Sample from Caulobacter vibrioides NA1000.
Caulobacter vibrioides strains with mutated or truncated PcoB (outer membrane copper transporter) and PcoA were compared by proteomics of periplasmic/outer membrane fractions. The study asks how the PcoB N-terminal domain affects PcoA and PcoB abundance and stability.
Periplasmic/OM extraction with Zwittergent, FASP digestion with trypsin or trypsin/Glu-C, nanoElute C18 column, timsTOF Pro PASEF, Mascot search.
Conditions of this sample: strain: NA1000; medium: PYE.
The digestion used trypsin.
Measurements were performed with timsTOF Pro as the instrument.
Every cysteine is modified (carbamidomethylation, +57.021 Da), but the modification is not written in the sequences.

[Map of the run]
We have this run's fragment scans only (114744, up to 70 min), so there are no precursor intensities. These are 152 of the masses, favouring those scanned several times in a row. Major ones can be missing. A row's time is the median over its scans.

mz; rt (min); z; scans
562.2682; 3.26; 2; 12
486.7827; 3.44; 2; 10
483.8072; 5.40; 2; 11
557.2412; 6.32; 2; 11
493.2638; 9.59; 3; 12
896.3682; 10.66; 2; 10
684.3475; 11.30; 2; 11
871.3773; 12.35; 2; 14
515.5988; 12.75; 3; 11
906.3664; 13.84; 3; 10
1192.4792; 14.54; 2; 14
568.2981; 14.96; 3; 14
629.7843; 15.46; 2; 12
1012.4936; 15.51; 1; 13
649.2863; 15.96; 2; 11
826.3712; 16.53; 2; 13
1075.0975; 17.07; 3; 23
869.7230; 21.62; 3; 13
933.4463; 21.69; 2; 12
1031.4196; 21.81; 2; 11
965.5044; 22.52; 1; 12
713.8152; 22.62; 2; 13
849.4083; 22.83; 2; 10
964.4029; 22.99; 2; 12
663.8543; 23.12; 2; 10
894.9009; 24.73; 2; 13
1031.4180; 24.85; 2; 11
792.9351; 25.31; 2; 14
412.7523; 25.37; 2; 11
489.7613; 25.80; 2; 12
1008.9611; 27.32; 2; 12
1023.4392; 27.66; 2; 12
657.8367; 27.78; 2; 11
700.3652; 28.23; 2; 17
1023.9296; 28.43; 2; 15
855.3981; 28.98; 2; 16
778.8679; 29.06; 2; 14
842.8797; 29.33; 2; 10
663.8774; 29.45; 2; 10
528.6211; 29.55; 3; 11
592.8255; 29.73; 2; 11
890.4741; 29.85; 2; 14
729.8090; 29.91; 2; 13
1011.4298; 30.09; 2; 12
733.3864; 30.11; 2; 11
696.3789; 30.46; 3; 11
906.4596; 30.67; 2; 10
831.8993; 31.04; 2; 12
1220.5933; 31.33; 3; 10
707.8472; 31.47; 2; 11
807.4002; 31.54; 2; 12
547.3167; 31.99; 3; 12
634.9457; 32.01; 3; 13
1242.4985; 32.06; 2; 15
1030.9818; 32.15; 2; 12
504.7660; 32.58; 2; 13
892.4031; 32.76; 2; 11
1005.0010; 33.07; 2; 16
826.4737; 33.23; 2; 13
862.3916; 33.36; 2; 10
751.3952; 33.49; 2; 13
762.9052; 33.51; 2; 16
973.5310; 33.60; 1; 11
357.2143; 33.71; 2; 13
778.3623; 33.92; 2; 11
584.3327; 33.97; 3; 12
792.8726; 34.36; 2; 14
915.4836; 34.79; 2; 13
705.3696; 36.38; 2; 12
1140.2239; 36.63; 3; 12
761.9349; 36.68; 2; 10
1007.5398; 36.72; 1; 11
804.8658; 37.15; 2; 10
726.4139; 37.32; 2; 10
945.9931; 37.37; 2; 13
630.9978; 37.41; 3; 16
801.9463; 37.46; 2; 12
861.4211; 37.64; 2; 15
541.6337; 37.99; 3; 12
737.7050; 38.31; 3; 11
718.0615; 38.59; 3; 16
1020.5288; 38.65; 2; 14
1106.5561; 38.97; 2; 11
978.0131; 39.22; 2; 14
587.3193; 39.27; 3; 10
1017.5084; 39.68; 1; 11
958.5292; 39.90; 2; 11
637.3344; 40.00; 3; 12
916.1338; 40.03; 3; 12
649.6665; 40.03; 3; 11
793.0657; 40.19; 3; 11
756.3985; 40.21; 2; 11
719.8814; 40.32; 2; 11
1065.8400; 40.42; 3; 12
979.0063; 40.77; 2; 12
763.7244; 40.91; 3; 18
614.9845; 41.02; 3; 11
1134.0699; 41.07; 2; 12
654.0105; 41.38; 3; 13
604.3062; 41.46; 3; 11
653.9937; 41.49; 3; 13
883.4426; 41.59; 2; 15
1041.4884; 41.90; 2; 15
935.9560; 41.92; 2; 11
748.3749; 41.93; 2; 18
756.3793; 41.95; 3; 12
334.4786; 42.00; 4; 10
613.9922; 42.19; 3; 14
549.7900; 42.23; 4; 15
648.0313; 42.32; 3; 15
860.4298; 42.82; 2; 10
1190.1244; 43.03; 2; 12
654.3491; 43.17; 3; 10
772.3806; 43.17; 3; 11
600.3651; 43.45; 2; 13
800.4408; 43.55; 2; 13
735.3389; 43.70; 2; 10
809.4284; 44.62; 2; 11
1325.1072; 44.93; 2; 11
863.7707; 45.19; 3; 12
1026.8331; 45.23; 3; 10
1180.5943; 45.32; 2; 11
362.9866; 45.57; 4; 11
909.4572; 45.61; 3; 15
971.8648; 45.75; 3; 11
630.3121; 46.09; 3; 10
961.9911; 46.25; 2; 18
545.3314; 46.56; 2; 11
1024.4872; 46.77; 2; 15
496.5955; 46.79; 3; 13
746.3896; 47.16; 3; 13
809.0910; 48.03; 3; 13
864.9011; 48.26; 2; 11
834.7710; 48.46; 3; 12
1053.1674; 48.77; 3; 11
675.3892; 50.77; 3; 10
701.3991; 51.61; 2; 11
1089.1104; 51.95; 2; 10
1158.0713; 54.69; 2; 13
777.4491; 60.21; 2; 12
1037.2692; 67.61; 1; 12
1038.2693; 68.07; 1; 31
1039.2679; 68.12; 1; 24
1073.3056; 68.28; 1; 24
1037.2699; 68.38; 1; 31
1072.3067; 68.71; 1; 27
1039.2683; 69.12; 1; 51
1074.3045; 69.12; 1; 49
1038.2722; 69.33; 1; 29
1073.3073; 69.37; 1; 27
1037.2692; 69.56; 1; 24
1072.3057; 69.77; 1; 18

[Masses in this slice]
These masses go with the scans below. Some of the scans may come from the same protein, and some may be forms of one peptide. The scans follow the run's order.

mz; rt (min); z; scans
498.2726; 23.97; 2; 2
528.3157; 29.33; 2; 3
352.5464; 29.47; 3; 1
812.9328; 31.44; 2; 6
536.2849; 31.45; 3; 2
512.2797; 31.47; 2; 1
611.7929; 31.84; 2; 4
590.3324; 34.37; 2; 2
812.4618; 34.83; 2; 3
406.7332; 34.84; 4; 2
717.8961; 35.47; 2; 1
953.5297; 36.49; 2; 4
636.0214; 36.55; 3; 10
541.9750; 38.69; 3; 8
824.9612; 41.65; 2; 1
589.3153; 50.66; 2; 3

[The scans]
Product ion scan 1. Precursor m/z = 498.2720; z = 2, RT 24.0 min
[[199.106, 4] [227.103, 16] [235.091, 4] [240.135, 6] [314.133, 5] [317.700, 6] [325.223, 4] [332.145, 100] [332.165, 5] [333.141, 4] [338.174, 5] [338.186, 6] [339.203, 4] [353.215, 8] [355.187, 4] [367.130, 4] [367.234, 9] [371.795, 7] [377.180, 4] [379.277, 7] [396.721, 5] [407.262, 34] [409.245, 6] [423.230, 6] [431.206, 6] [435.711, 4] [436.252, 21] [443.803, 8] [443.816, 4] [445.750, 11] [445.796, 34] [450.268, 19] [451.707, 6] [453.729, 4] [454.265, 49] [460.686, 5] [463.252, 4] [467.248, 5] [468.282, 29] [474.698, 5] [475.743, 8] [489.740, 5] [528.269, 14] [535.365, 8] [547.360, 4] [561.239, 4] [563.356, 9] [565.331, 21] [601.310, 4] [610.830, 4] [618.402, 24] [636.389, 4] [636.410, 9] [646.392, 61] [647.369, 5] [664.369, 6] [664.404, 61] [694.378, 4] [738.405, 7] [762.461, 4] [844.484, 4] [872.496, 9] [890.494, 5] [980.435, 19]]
Fragment assignments: 199.106 int. PE-CO, 227.103 int. PE, 235.091 y2+, 240.135 b2-H2O+, 314.133 y3-H2O+, 332.145 y3+, 338.174 b3-NH3+, 407.262 int. PLPV, 431.206 y4+, 445.750 b8++, 450.268 b4-H2O+, 468.282 b4+, 528.269 y5+, 565.331 b5+, 636.410 a6+, 646.392 b6-H2O+, 647.369 b6-NH3+, 664.404 b6+, 738.405 y7+, 872.496 b8-H2O+, 890.494 b8+
Likeliest peptide: EKPLPVPES
Probability correct: 0.99

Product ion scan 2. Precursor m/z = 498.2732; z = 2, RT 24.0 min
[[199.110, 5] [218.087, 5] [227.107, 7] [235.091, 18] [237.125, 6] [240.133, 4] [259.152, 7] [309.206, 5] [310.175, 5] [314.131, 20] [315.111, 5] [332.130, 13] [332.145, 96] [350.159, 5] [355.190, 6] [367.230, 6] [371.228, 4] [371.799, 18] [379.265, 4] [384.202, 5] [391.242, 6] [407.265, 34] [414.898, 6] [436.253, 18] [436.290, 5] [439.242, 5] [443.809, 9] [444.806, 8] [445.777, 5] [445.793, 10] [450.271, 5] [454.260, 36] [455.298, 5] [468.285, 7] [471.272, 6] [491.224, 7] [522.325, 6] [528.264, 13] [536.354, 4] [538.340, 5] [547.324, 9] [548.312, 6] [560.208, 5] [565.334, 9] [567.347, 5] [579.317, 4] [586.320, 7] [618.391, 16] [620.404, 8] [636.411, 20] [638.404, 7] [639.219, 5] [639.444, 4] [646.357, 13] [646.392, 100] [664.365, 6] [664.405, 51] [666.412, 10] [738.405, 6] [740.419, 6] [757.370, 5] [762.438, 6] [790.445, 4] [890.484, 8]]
The same precursor as scan 1 and at about the same time. Shared peaks include scan 1's b4+, b5+, b6+, b8+, y2+, y3+, y5+ and y7+.
Fragment assignments: 235.091 y2+, 240.133 b2-H2O+, 314.131 y3-H2O+, 332.145 y3+, 407.265 int. PLPV, 436.290 int. KPLP, 450.271 b4-H2O+, 468.285 b4+, 528.264 y5+, 547.324 b5-H2O+, 548.312 b5-NH3+, 565.334 b5+, 636.411 a6+, 646.392 b6-H2O+, 664.405 b6+, 738.405 y7+, 890.484 b8+
Likeliest peptide: EKPLPVPES
Probability correct: 0.99

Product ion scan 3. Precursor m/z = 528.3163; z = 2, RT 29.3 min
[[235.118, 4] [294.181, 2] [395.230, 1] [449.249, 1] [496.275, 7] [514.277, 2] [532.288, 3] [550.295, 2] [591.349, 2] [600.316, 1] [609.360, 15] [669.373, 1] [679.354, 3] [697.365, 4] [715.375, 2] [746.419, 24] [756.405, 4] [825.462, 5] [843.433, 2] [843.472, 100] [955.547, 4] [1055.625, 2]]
Fragment assignments: 235.118 int. PH, 294.181 y2+, 395.230 y3+, 449.249 int. PHLT, 496.275 y4+, 550.295 int. PHLTT, 591.349 y5-H2O+, 609.360 y5+, 697.365 int. PHLTTF, 746.419 y6+, 825.462 y7-H2O+, 843.472 y7+, 1055.625 parent+
Likeliest peptide: VIPHLTTFK
Probability correct: 0.99

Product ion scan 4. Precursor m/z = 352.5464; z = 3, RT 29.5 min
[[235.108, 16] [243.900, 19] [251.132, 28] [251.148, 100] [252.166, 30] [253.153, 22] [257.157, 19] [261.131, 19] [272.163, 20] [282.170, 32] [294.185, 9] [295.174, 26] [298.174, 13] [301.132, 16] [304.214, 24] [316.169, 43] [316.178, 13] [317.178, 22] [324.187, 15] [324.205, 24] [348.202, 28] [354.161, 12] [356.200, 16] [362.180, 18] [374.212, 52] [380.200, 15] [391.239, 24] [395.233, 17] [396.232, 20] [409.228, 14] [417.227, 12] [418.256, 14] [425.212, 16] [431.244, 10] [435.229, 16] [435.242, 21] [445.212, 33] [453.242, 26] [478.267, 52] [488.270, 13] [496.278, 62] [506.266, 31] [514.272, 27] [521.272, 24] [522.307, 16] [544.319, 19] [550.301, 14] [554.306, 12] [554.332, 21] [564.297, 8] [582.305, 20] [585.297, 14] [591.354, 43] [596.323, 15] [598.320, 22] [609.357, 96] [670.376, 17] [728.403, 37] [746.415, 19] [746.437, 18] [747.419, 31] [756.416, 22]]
Same neutral mass as scan 3, in a different charge state and at about the same time. The peaks in common include that scan's y2+, y3+, y4+, y5+ and y6+.
Fragment assignments: 294.185 y2+, 348.202 int. IPH, 395.233 y3+, 478.267 y4-H2O+, 496.278 y4+, 550.301 int. PHLTT, 591.354 y5-H2O+, 609.357 y5+, 728.403 y6-H2O+, 746.415 y6+
Likeliest peptide: VIPHLTTFK
Probability correct: 0.99

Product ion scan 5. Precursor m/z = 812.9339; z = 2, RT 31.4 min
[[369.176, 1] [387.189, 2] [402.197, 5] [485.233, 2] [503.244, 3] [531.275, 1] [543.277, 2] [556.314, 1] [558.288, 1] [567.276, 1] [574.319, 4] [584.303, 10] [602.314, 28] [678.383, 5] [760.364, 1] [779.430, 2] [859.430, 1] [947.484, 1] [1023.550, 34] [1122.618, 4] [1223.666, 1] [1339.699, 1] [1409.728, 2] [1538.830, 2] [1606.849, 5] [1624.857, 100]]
Fragment assignments: 387.189 int. ADTV, 402.197 b4+, 485.233 b5-H2O+, 503.244 b5+, 574.319 a6+, 584.303 b6-H2O+, 602.314 b6+, 678.383 y6+, 779.430 y7+, 947.484 b9+, 1023.550 y9+, 1122.618 y10+, 1223.666 y11+, 1409.728 y13+, 1624.857 parent+
Likeliest peptide: SKADTVPFTPYATVK
Probability correct: 0.90

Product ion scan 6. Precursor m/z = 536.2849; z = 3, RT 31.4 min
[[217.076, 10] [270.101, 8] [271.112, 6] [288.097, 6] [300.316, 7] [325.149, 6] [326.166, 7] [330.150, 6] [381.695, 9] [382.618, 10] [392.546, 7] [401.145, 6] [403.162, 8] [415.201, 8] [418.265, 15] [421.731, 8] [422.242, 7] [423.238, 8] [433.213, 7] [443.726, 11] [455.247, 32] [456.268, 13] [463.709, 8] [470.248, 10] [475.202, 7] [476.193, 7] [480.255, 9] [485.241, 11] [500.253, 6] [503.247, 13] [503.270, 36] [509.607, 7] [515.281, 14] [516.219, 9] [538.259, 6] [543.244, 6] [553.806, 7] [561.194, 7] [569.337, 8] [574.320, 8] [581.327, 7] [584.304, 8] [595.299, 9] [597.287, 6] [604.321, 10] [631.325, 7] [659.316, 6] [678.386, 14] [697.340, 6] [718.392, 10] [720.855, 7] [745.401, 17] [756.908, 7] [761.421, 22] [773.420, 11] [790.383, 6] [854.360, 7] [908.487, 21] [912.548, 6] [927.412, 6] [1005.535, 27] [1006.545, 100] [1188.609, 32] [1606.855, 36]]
Compared with scan 5, the neutral mass is about 18.02 Da lighter. The peaks in common include scan 5's b5+ and y6+. Shifted by that mass: that scan's y7+ to 761.421, y9+ to 1005.535.
Fragment assignments: 415.201 b8-NH3++, 418.265 y4+, 485.241 b5-H2O+, 503.247 b5+, 503.270 y9++, 581.327 y5+, 584.304 b6-H2O+, 595.299 b11++, 659.316 int. PFT[Dehydrated]PYA, 678.386 y6+, 761.421 y7+, 908.487 y8+, 1005.535 y9+, 1188.609 y11-NH3+, 1606.855 parent+
Likeliest peptide: SKADTVPFT[Dehydrated]PYATVK
Probability correct: 0.90

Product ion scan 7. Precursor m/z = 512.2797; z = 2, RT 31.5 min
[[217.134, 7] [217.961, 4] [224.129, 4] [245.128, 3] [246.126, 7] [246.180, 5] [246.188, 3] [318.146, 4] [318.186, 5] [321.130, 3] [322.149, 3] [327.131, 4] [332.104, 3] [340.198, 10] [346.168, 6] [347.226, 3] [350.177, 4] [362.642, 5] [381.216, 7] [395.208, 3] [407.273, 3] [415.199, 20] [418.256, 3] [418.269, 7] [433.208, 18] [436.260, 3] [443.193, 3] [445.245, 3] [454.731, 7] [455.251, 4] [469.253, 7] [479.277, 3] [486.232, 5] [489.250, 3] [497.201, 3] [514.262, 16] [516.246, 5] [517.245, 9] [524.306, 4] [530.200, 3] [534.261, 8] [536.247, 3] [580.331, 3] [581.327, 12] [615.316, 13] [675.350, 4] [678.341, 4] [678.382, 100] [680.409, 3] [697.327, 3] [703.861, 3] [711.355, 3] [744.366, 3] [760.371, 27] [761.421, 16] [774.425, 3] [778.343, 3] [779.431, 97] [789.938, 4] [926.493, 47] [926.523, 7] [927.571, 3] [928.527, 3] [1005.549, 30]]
Relative to scan 6, the neutral mass is about 583.29 Da lighter. Shared peaks include scan 6's y4+, y5+ and y6+.
Fragment assignments: 217.134 a2+, 245.128 b2+, 246.180 y2+, 318.186 a3+, 347.226 y3+, 381.216 y7-H2O++, 418.269 y4+, 433.208 int. TPYA, 581.327 y5+, 678.382 y6+, 760.371 b7-H2O+, 761.421 y7-H2O+, 779.431 y7+, 926.493 y8+
Likeliest peptide: PFTPYATVK
Probability correct: 0.99

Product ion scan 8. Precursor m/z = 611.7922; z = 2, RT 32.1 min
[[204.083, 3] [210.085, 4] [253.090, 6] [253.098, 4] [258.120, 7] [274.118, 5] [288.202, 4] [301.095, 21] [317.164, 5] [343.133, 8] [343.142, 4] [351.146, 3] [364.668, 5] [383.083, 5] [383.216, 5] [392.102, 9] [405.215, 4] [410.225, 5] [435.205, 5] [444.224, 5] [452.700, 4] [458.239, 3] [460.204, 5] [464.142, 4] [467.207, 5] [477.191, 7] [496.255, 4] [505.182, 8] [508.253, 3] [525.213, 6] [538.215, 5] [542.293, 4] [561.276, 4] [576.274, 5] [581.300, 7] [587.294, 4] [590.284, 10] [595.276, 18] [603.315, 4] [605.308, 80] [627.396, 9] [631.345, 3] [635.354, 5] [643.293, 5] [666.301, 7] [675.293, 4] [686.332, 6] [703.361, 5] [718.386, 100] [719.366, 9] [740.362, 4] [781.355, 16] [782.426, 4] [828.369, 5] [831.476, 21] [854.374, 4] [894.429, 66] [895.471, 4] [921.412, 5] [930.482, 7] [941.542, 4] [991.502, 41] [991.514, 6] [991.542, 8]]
Fragment assignments: 204.083 a2+, 392.102 b3+, 435.205 y4+, 444.224 int. CILG, 477.191 a4+, 496.255 y9++, 505.182 b4+, 576.274 y10++, 605.308 y6+, 675.293 b6+, 718.386 y7+, 831.476 y8+, 991.502 y9+
Likeliest peptide: ACCILGLCGAK
Probability correct: 0.99

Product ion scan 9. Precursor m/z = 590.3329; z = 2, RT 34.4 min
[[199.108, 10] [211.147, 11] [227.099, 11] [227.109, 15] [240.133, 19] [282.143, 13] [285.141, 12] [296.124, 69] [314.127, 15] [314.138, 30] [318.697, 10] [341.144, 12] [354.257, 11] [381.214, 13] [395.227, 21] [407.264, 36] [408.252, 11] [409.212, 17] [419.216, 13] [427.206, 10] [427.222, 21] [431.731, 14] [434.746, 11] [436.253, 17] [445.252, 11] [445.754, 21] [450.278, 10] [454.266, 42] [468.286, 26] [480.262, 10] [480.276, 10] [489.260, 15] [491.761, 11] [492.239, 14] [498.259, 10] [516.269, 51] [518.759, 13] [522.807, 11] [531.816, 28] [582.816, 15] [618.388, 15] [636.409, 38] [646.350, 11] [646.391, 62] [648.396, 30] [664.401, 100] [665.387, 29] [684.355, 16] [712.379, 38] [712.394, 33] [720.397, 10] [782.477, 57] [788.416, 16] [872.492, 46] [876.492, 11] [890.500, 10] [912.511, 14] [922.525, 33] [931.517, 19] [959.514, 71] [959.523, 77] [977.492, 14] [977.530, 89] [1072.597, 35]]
Against scan 2, the neutral mass is about 184.12 Da heavier. Recurring here: scan 2's b4+, b6+ and b8+. Moved by the same mass: scan 2's y2+ to 419.216 (y4+ here), y3+ to 516.269 (y5+ here), y5+ to 712.394 (y7+ here), y7+ to 922.525 (y9+ here).
Fragment assignments: 211.147 int. PL, 240.133 b2-H2O+, 296.124 int. PES-H2O, 314.138 int. PES, 407.264 int. PLPV, 419.216 y4+, 427.222 int. PESI, 445.754 b8++, 450.278 b4-H2O+, 468.286 b4+, 480.262 b9-H2O++, 489.260 b9++, 498.259 y5-H2O+, 516.269 y5+, 636.409 a6+, 646.391 b6-H2O+, 664.401 b6+, 712.394 y7+, 872.492 b8-H2O+, 890.500 b8+, 922.525 y9+, 959.523 b9-H2O+, 977.530 b9+, 1072.597 b10-H2O+
Likeliest peptide: EKPLPVPESIA
Probability correct: 0.99

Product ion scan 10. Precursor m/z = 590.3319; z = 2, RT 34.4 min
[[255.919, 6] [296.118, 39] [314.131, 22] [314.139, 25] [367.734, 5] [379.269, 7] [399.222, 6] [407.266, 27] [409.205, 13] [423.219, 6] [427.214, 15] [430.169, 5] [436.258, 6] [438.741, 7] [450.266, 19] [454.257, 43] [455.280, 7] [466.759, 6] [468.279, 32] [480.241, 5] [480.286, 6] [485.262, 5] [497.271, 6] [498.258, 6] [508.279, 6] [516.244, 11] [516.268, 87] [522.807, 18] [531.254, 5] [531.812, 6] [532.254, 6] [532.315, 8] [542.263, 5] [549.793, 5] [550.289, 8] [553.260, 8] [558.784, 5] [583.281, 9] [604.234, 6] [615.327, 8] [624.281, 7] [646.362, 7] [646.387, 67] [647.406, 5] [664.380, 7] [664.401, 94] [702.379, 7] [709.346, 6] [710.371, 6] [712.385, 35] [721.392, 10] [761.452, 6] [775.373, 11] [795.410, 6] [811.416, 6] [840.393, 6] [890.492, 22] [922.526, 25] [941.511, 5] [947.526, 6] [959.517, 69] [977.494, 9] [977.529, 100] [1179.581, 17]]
The same precursor as scan 9 and at about the same time. Recurring here: scan 9's b4+, b6+, b8+, b9+, y5+, y7+ and y9+.
Fragment assignments: 314.131 int. PES, 407.266 int. PLPV, 423.219 int. PVPE, 427.214 int. PESI, 450.266 b4-H2O+, 468.279 b4+, 498.258 y5-H2O+, 516.268 y5+, 615.327 y6+, 646.387 b6-H2O+, 664.401 b6+, 712.385 y7+, 761.452 b7+, 890.492 b8+, 922.526 y9+, 959.517 b9-H2O+, 977.529 b9+
Likeliest peptide: EKPLPVPESIA
Probability correct: 0.99

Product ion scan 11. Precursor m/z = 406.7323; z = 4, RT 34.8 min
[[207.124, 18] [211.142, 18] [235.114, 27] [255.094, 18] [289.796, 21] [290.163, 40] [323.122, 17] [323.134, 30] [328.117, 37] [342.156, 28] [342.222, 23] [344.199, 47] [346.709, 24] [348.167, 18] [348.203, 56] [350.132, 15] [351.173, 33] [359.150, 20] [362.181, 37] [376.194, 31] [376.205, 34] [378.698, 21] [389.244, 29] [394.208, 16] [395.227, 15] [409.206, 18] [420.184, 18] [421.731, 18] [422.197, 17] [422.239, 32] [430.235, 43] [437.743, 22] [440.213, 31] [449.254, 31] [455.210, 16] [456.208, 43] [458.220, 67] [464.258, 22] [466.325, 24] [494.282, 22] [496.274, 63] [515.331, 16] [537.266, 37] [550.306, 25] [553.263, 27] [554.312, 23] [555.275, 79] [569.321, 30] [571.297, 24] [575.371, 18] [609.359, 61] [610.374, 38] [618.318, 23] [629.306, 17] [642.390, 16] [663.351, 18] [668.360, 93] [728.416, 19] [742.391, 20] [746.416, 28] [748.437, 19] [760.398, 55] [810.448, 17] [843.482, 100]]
Relative to scan 3, this peptide measures about 568.28 Da heavier. The peaks in common include scan 3's y3+, y4+, y5+ and y6+.
Fragment assignments: 211.142 b2+, 348.203 int. IPH, 395.227 y3+, 422.239 y7++, 456.208 int. PDDK, 458.220 int. DDKV, 496.274 y4+, 555.275 int. PDDKV, 609.359 y5+, 668.360 b6+, 746.416 y6+
Likeliest peptide: LPDDKVIPHLTTFK
Probability correct: 0.99

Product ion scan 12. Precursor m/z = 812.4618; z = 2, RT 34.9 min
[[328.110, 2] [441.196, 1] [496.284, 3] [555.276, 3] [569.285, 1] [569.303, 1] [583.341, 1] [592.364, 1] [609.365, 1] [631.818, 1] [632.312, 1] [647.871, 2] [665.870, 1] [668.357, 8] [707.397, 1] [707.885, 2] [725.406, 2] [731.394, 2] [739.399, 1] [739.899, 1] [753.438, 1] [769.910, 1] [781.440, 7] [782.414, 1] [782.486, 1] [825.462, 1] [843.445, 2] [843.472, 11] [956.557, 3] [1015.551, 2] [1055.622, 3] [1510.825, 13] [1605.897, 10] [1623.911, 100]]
The same neutral mass as scan 11, in a different charge state and at about the same time. Shared peaks include scan 11's b6+, y4+ and y5+.
Fragment assignments: 441.196 b4+, 496.284 y4+, 555.276 int. PDDKV, 569.285 b5+, 592.364 y10++, 609.365 y5+, 665.870 b12++, 668.357 b6+, 707.397 y12++, 739.399 b13++, 739.899 b13++ 13C, 781.440 b7+, 825.462 y7-H2O+, 843.472 y7+, 956.557 y8+, 1015.551 b9+, 1055.622 y9+, 1510.825 y13+, 1623.911 parent+
Likeliest peptide: LPDDKVIPHLTTFK
Probability correct: 0.99

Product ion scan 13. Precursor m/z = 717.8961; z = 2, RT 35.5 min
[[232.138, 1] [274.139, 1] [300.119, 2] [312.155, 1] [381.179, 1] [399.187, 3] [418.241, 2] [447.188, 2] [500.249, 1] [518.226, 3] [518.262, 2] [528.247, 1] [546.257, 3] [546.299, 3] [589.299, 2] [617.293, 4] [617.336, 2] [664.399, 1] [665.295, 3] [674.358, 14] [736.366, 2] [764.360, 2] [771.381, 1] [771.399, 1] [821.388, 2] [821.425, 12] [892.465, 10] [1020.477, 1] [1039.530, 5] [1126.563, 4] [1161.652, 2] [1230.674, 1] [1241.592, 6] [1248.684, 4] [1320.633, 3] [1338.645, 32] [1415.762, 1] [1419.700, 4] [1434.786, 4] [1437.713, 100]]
Fragment assignments: 274.139 y3+, 664.399 b6+, 771.381 y8+, 1161.652 b11+, 1230.674 b12-H2O+, 1248.684 b12+, 1434.786 parent+
Likeliest peptide: EKPLPVPESIASPA
Probability correct: 0.60
Next best: anything else, 0.40

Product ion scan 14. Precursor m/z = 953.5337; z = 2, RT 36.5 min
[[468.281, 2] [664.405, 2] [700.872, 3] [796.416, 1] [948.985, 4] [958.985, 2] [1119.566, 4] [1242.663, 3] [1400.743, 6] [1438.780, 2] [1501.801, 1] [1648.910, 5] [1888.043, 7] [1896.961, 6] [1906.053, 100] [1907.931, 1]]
Against scan 9, the neutral mass is about 726.40 Da heavier. The peaks in common include scan 9's b4+ and b6+. Moved by the same mass: that scan's y5+ to 1242.663 (y12+ here), y7+ to 1438.780 (y14+ here), y9+ to 1648.910 (y16+ here).
Fragment assignments: 468.281 b4+, 664.405 b6+, 1242.663 y12+, 1438.780 y14+, 1648.910 y16+, 1906.053 parent+
Likeliest peptide: EKPLPVPESIASPALTEK
Probability correct: 0.60
Next best: anything else, 0.40

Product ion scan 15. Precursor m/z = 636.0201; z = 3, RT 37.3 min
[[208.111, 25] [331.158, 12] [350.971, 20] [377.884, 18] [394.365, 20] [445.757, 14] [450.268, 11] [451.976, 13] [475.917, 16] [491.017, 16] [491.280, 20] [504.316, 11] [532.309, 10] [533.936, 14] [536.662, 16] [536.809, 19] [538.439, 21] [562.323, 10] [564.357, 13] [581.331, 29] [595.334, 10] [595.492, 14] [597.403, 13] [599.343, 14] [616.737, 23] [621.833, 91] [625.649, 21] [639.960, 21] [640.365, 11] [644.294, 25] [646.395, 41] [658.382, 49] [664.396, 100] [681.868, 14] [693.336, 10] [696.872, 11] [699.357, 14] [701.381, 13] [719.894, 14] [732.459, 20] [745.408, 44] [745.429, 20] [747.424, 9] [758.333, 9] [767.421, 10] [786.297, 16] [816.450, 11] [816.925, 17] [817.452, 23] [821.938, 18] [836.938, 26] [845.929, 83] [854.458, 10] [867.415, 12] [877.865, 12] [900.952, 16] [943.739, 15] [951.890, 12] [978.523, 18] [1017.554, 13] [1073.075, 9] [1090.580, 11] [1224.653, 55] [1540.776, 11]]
Fragment assignments: 445.757 b8++, 450.268 b4-H2O+, 504.316 int. PLPVP, 536.809 b10-H2O++, 581.331 b11++, 621.833 y12++, 640.365 y6-H2O+, 646.395 b6-H2O+, 658.382 y6+, 664.396 b6+, 719.894 y14++, 745.408 y7+, 767.421 y15-H2O++, 816.450 y8+, 1224.653 y12-H2O+
Likeliest peptide: EKPLPVPESIASPALTEK
Probability correct: 0.90

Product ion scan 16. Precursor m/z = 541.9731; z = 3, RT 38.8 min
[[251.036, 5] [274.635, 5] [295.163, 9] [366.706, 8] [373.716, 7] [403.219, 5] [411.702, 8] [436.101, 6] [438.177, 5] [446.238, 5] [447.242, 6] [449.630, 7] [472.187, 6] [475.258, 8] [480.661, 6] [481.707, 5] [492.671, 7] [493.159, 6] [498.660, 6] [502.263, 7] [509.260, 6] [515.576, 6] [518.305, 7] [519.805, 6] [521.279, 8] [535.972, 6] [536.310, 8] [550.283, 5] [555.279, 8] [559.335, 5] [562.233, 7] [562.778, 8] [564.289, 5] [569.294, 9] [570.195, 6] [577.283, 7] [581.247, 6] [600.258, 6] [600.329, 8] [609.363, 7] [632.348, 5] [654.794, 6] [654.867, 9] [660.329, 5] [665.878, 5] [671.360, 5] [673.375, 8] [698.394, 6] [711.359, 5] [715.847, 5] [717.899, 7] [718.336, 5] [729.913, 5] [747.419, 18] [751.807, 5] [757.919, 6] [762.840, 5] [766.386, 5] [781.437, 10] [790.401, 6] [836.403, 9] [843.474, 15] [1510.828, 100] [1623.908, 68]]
Same neutral mass as scan 12, in a different charge state, but 4 min later. The peaks in common include scan 12's b5+, b7+, b12++, y5+, y7+ and y13+.
Fragment assignments: 373.716 y6++, 519.805 y9-NH3++, 535.972 parent-H2O+++, 536.310 parent-H2O+++ 13C, 555.279 int. PDDKV, 569.294 b5+, 609.363 y5+, 665.878 b12++, 698.394 y12-H2O++, 781.437 b7+, 843.474 y7+, 1510.828 y13+, 1623.908 parent+
Likeliest peptide: LPDDKVIPHLTTFK
Probability correct: 0.90

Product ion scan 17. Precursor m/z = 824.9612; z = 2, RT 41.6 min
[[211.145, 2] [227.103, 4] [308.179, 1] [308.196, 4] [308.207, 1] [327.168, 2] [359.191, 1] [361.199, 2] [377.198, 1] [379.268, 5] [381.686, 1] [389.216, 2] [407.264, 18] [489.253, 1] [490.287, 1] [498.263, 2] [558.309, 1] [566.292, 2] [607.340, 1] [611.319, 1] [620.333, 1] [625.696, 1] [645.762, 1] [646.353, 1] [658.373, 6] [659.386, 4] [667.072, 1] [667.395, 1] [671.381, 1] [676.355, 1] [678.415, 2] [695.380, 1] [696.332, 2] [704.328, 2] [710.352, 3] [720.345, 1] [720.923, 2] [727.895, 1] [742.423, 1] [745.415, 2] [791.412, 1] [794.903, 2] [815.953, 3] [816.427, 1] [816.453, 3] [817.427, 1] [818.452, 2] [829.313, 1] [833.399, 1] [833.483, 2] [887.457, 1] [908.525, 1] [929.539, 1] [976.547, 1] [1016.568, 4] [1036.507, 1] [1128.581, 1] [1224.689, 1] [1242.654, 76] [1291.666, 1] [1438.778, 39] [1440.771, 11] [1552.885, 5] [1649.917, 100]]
Against scan 15, the neutral mass is about 257.13 Da lighter. Shared peaks include that scan's y6+, y7+ and y8+. Shifted by that mass: scan 15's b6+ to 407.264 (b4+ here).
Fragment assignments: 211.145 b2+, 227.103 int. PE, 308.196 b3+, 327.168 int. ASPA, 359.191 y3-H2O+, 377.198 y3+, 379.268 a4+, 407.264 b4+, 490.287 y4+, 658.373 y6+, 745.415 y7+, 815.953 parent-H2O++, 816.453 y8+, 833.483 b8+, 929.539 y9+, 1016.568 y10+, 1128.581 y11-NH3+, 1242.654 y12+, 1438.778 y14+
Likeliest peptide: PLPVPESIASPALTEK
Probability correct: 0.99

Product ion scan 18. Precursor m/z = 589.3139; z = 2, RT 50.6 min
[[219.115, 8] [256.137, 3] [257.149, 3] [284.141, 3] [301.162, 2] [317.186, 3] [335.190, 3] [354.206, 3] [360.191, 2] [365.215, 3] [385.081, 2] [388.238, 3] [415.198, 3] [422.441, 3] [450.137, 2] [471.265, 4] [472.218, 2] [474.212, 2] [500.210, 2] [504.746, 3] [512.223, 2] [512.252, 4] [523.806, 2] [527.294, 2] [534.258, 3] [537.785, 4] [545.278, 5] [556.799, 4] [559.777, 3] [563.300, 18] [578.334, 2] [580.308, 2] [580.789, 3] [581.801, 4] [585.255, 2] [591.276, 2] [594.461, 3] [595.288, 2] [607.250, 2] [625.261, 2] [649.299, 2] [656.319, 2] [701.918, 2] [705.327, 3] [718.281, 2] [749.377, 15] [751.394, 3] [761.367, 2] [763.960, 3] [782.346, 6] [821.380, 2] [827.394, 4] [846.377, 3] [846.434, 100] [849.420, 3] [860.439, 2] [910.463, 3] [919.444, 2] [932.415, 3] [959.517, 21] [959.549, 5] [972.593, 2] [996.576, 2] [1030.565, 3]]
Fragment assignments: 219.115 b2+, 317.186 y3-H2O+, 335.190 y3+, 415.198 int. WLD, 471.265 y8-H2O++, 512.252 int. PWLD, 563.300 y5+, 580.308 parent-H2O++, 749.377 y6+, 846.434 y7+, 959.517 y8+, 1030.565 y9+
Likeliest peptide: FALPWLDTSK
Probability correct: 0.99

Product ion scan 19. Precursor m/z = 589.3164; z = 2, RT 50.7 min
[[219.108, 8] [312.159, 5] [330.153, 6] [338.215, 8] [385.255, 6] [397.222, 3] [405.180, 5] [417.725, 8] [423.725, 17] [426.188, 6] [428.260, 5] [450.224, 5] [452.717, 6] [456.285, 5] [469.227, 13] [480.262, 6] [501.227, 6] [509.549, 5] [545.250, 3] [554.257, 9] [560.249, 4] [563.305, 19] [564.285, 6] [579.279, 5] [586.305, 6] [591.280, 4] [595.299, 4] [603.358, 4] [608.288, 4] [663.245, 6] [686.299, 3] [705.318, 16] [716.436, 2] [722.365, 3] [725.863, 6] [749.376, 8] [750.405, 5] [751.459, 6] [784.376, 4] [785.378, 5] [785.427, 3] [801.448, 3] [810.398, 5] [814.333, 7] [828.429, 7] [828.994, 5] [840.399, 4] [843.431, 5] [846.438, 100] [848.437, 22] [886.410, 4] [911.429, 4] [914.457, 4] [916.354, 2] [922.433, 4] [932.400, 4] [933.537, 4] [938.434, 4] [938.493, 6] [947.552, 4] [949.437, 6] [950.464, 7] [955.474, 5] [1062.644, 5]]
The same precursor as scan 18 and at about the same time. Shared peaks include that scan's y5+, y6+ and y7+.
Fragment assignments: 397.222 int. LPW, 423.725 y7++, 450.224 y4+, 480.262 y8++, 563.305 y5+, 749.376 y6+, 828.429 y7-H2O+, 843.431 b7+, 846.438 y7+
Likeliest peptide: FALPWLDTSK
Probability correct: 0.99

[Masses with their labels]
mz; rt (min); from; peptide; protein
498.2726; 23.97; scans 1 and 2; EKPLPVPES; Cytochrome b (A0A0H3C607)
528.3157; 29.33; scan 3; VIPHLTTFK; Cytochrome b (A0A0H3C607)
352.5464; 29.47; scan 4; VIPHLTTFK; Cytochrome b (A0A0H3C607)
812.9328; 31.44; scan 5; SKADTVPFTPYATVK; Cytochrome b (A0A0H3C607)
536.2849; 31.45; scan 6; SKADTVPFT[Dehydrated]PYATVK; Cytochrome b (A0A0H3C607)
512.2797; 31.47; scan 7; PFTPYATVK; Cytochrome b (A0A0H3C607)
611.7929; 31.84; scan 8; ACCILGLCGAK; Cytochrome b (A0A0H3C607)
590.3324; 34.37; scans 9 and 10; EKPLPVPESIA; Cytochrome b (A0A0H3C607)
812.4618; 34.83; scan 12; LPDDKVIPHLTTFK; Cytochrome b (A0A0H3C607)
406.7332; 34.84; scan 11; LPDDKVIPHLTTFK; Cytochrome b (A0A0H3C607)
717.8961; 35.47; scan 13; EKPLPVPESIASPA (uncertain); Cytochrome b (A0A0H3C607), if the peptide is right
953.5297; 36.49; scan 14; EKPLPVPESIASPALTEK (uncertain); Cytochrome b (A0A0H3C607), if the peptide is right
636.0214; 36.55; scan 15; EKPLPVPESIASPALTEK; Cytochrome b (A0A0H3C607)
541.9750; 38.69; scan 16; LPDDKVIPHLTTFK; Cytochrome b (A0A0H3C607)
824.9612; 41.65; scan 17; PLPVPESIASPALTEK; Cytochrome b (A0A0H3C607)
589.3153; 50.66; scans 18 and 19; FALPWLDTSK; Cytochrome b (A0A0H3C607)

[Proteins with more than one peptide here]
- Scans 1, 2, 3, 4, 5, 6, 7, 8, 9, 10, 11, 12, 15, 16, 17, 18 and 19: 10 peptides of Cytochrome b (CCNA_00506, A0A0H3C607). These scans cover residues 230-244, 319-328, 348-372 and 407-424 of its 426 residues. Scans 13 and 14 may belong here too.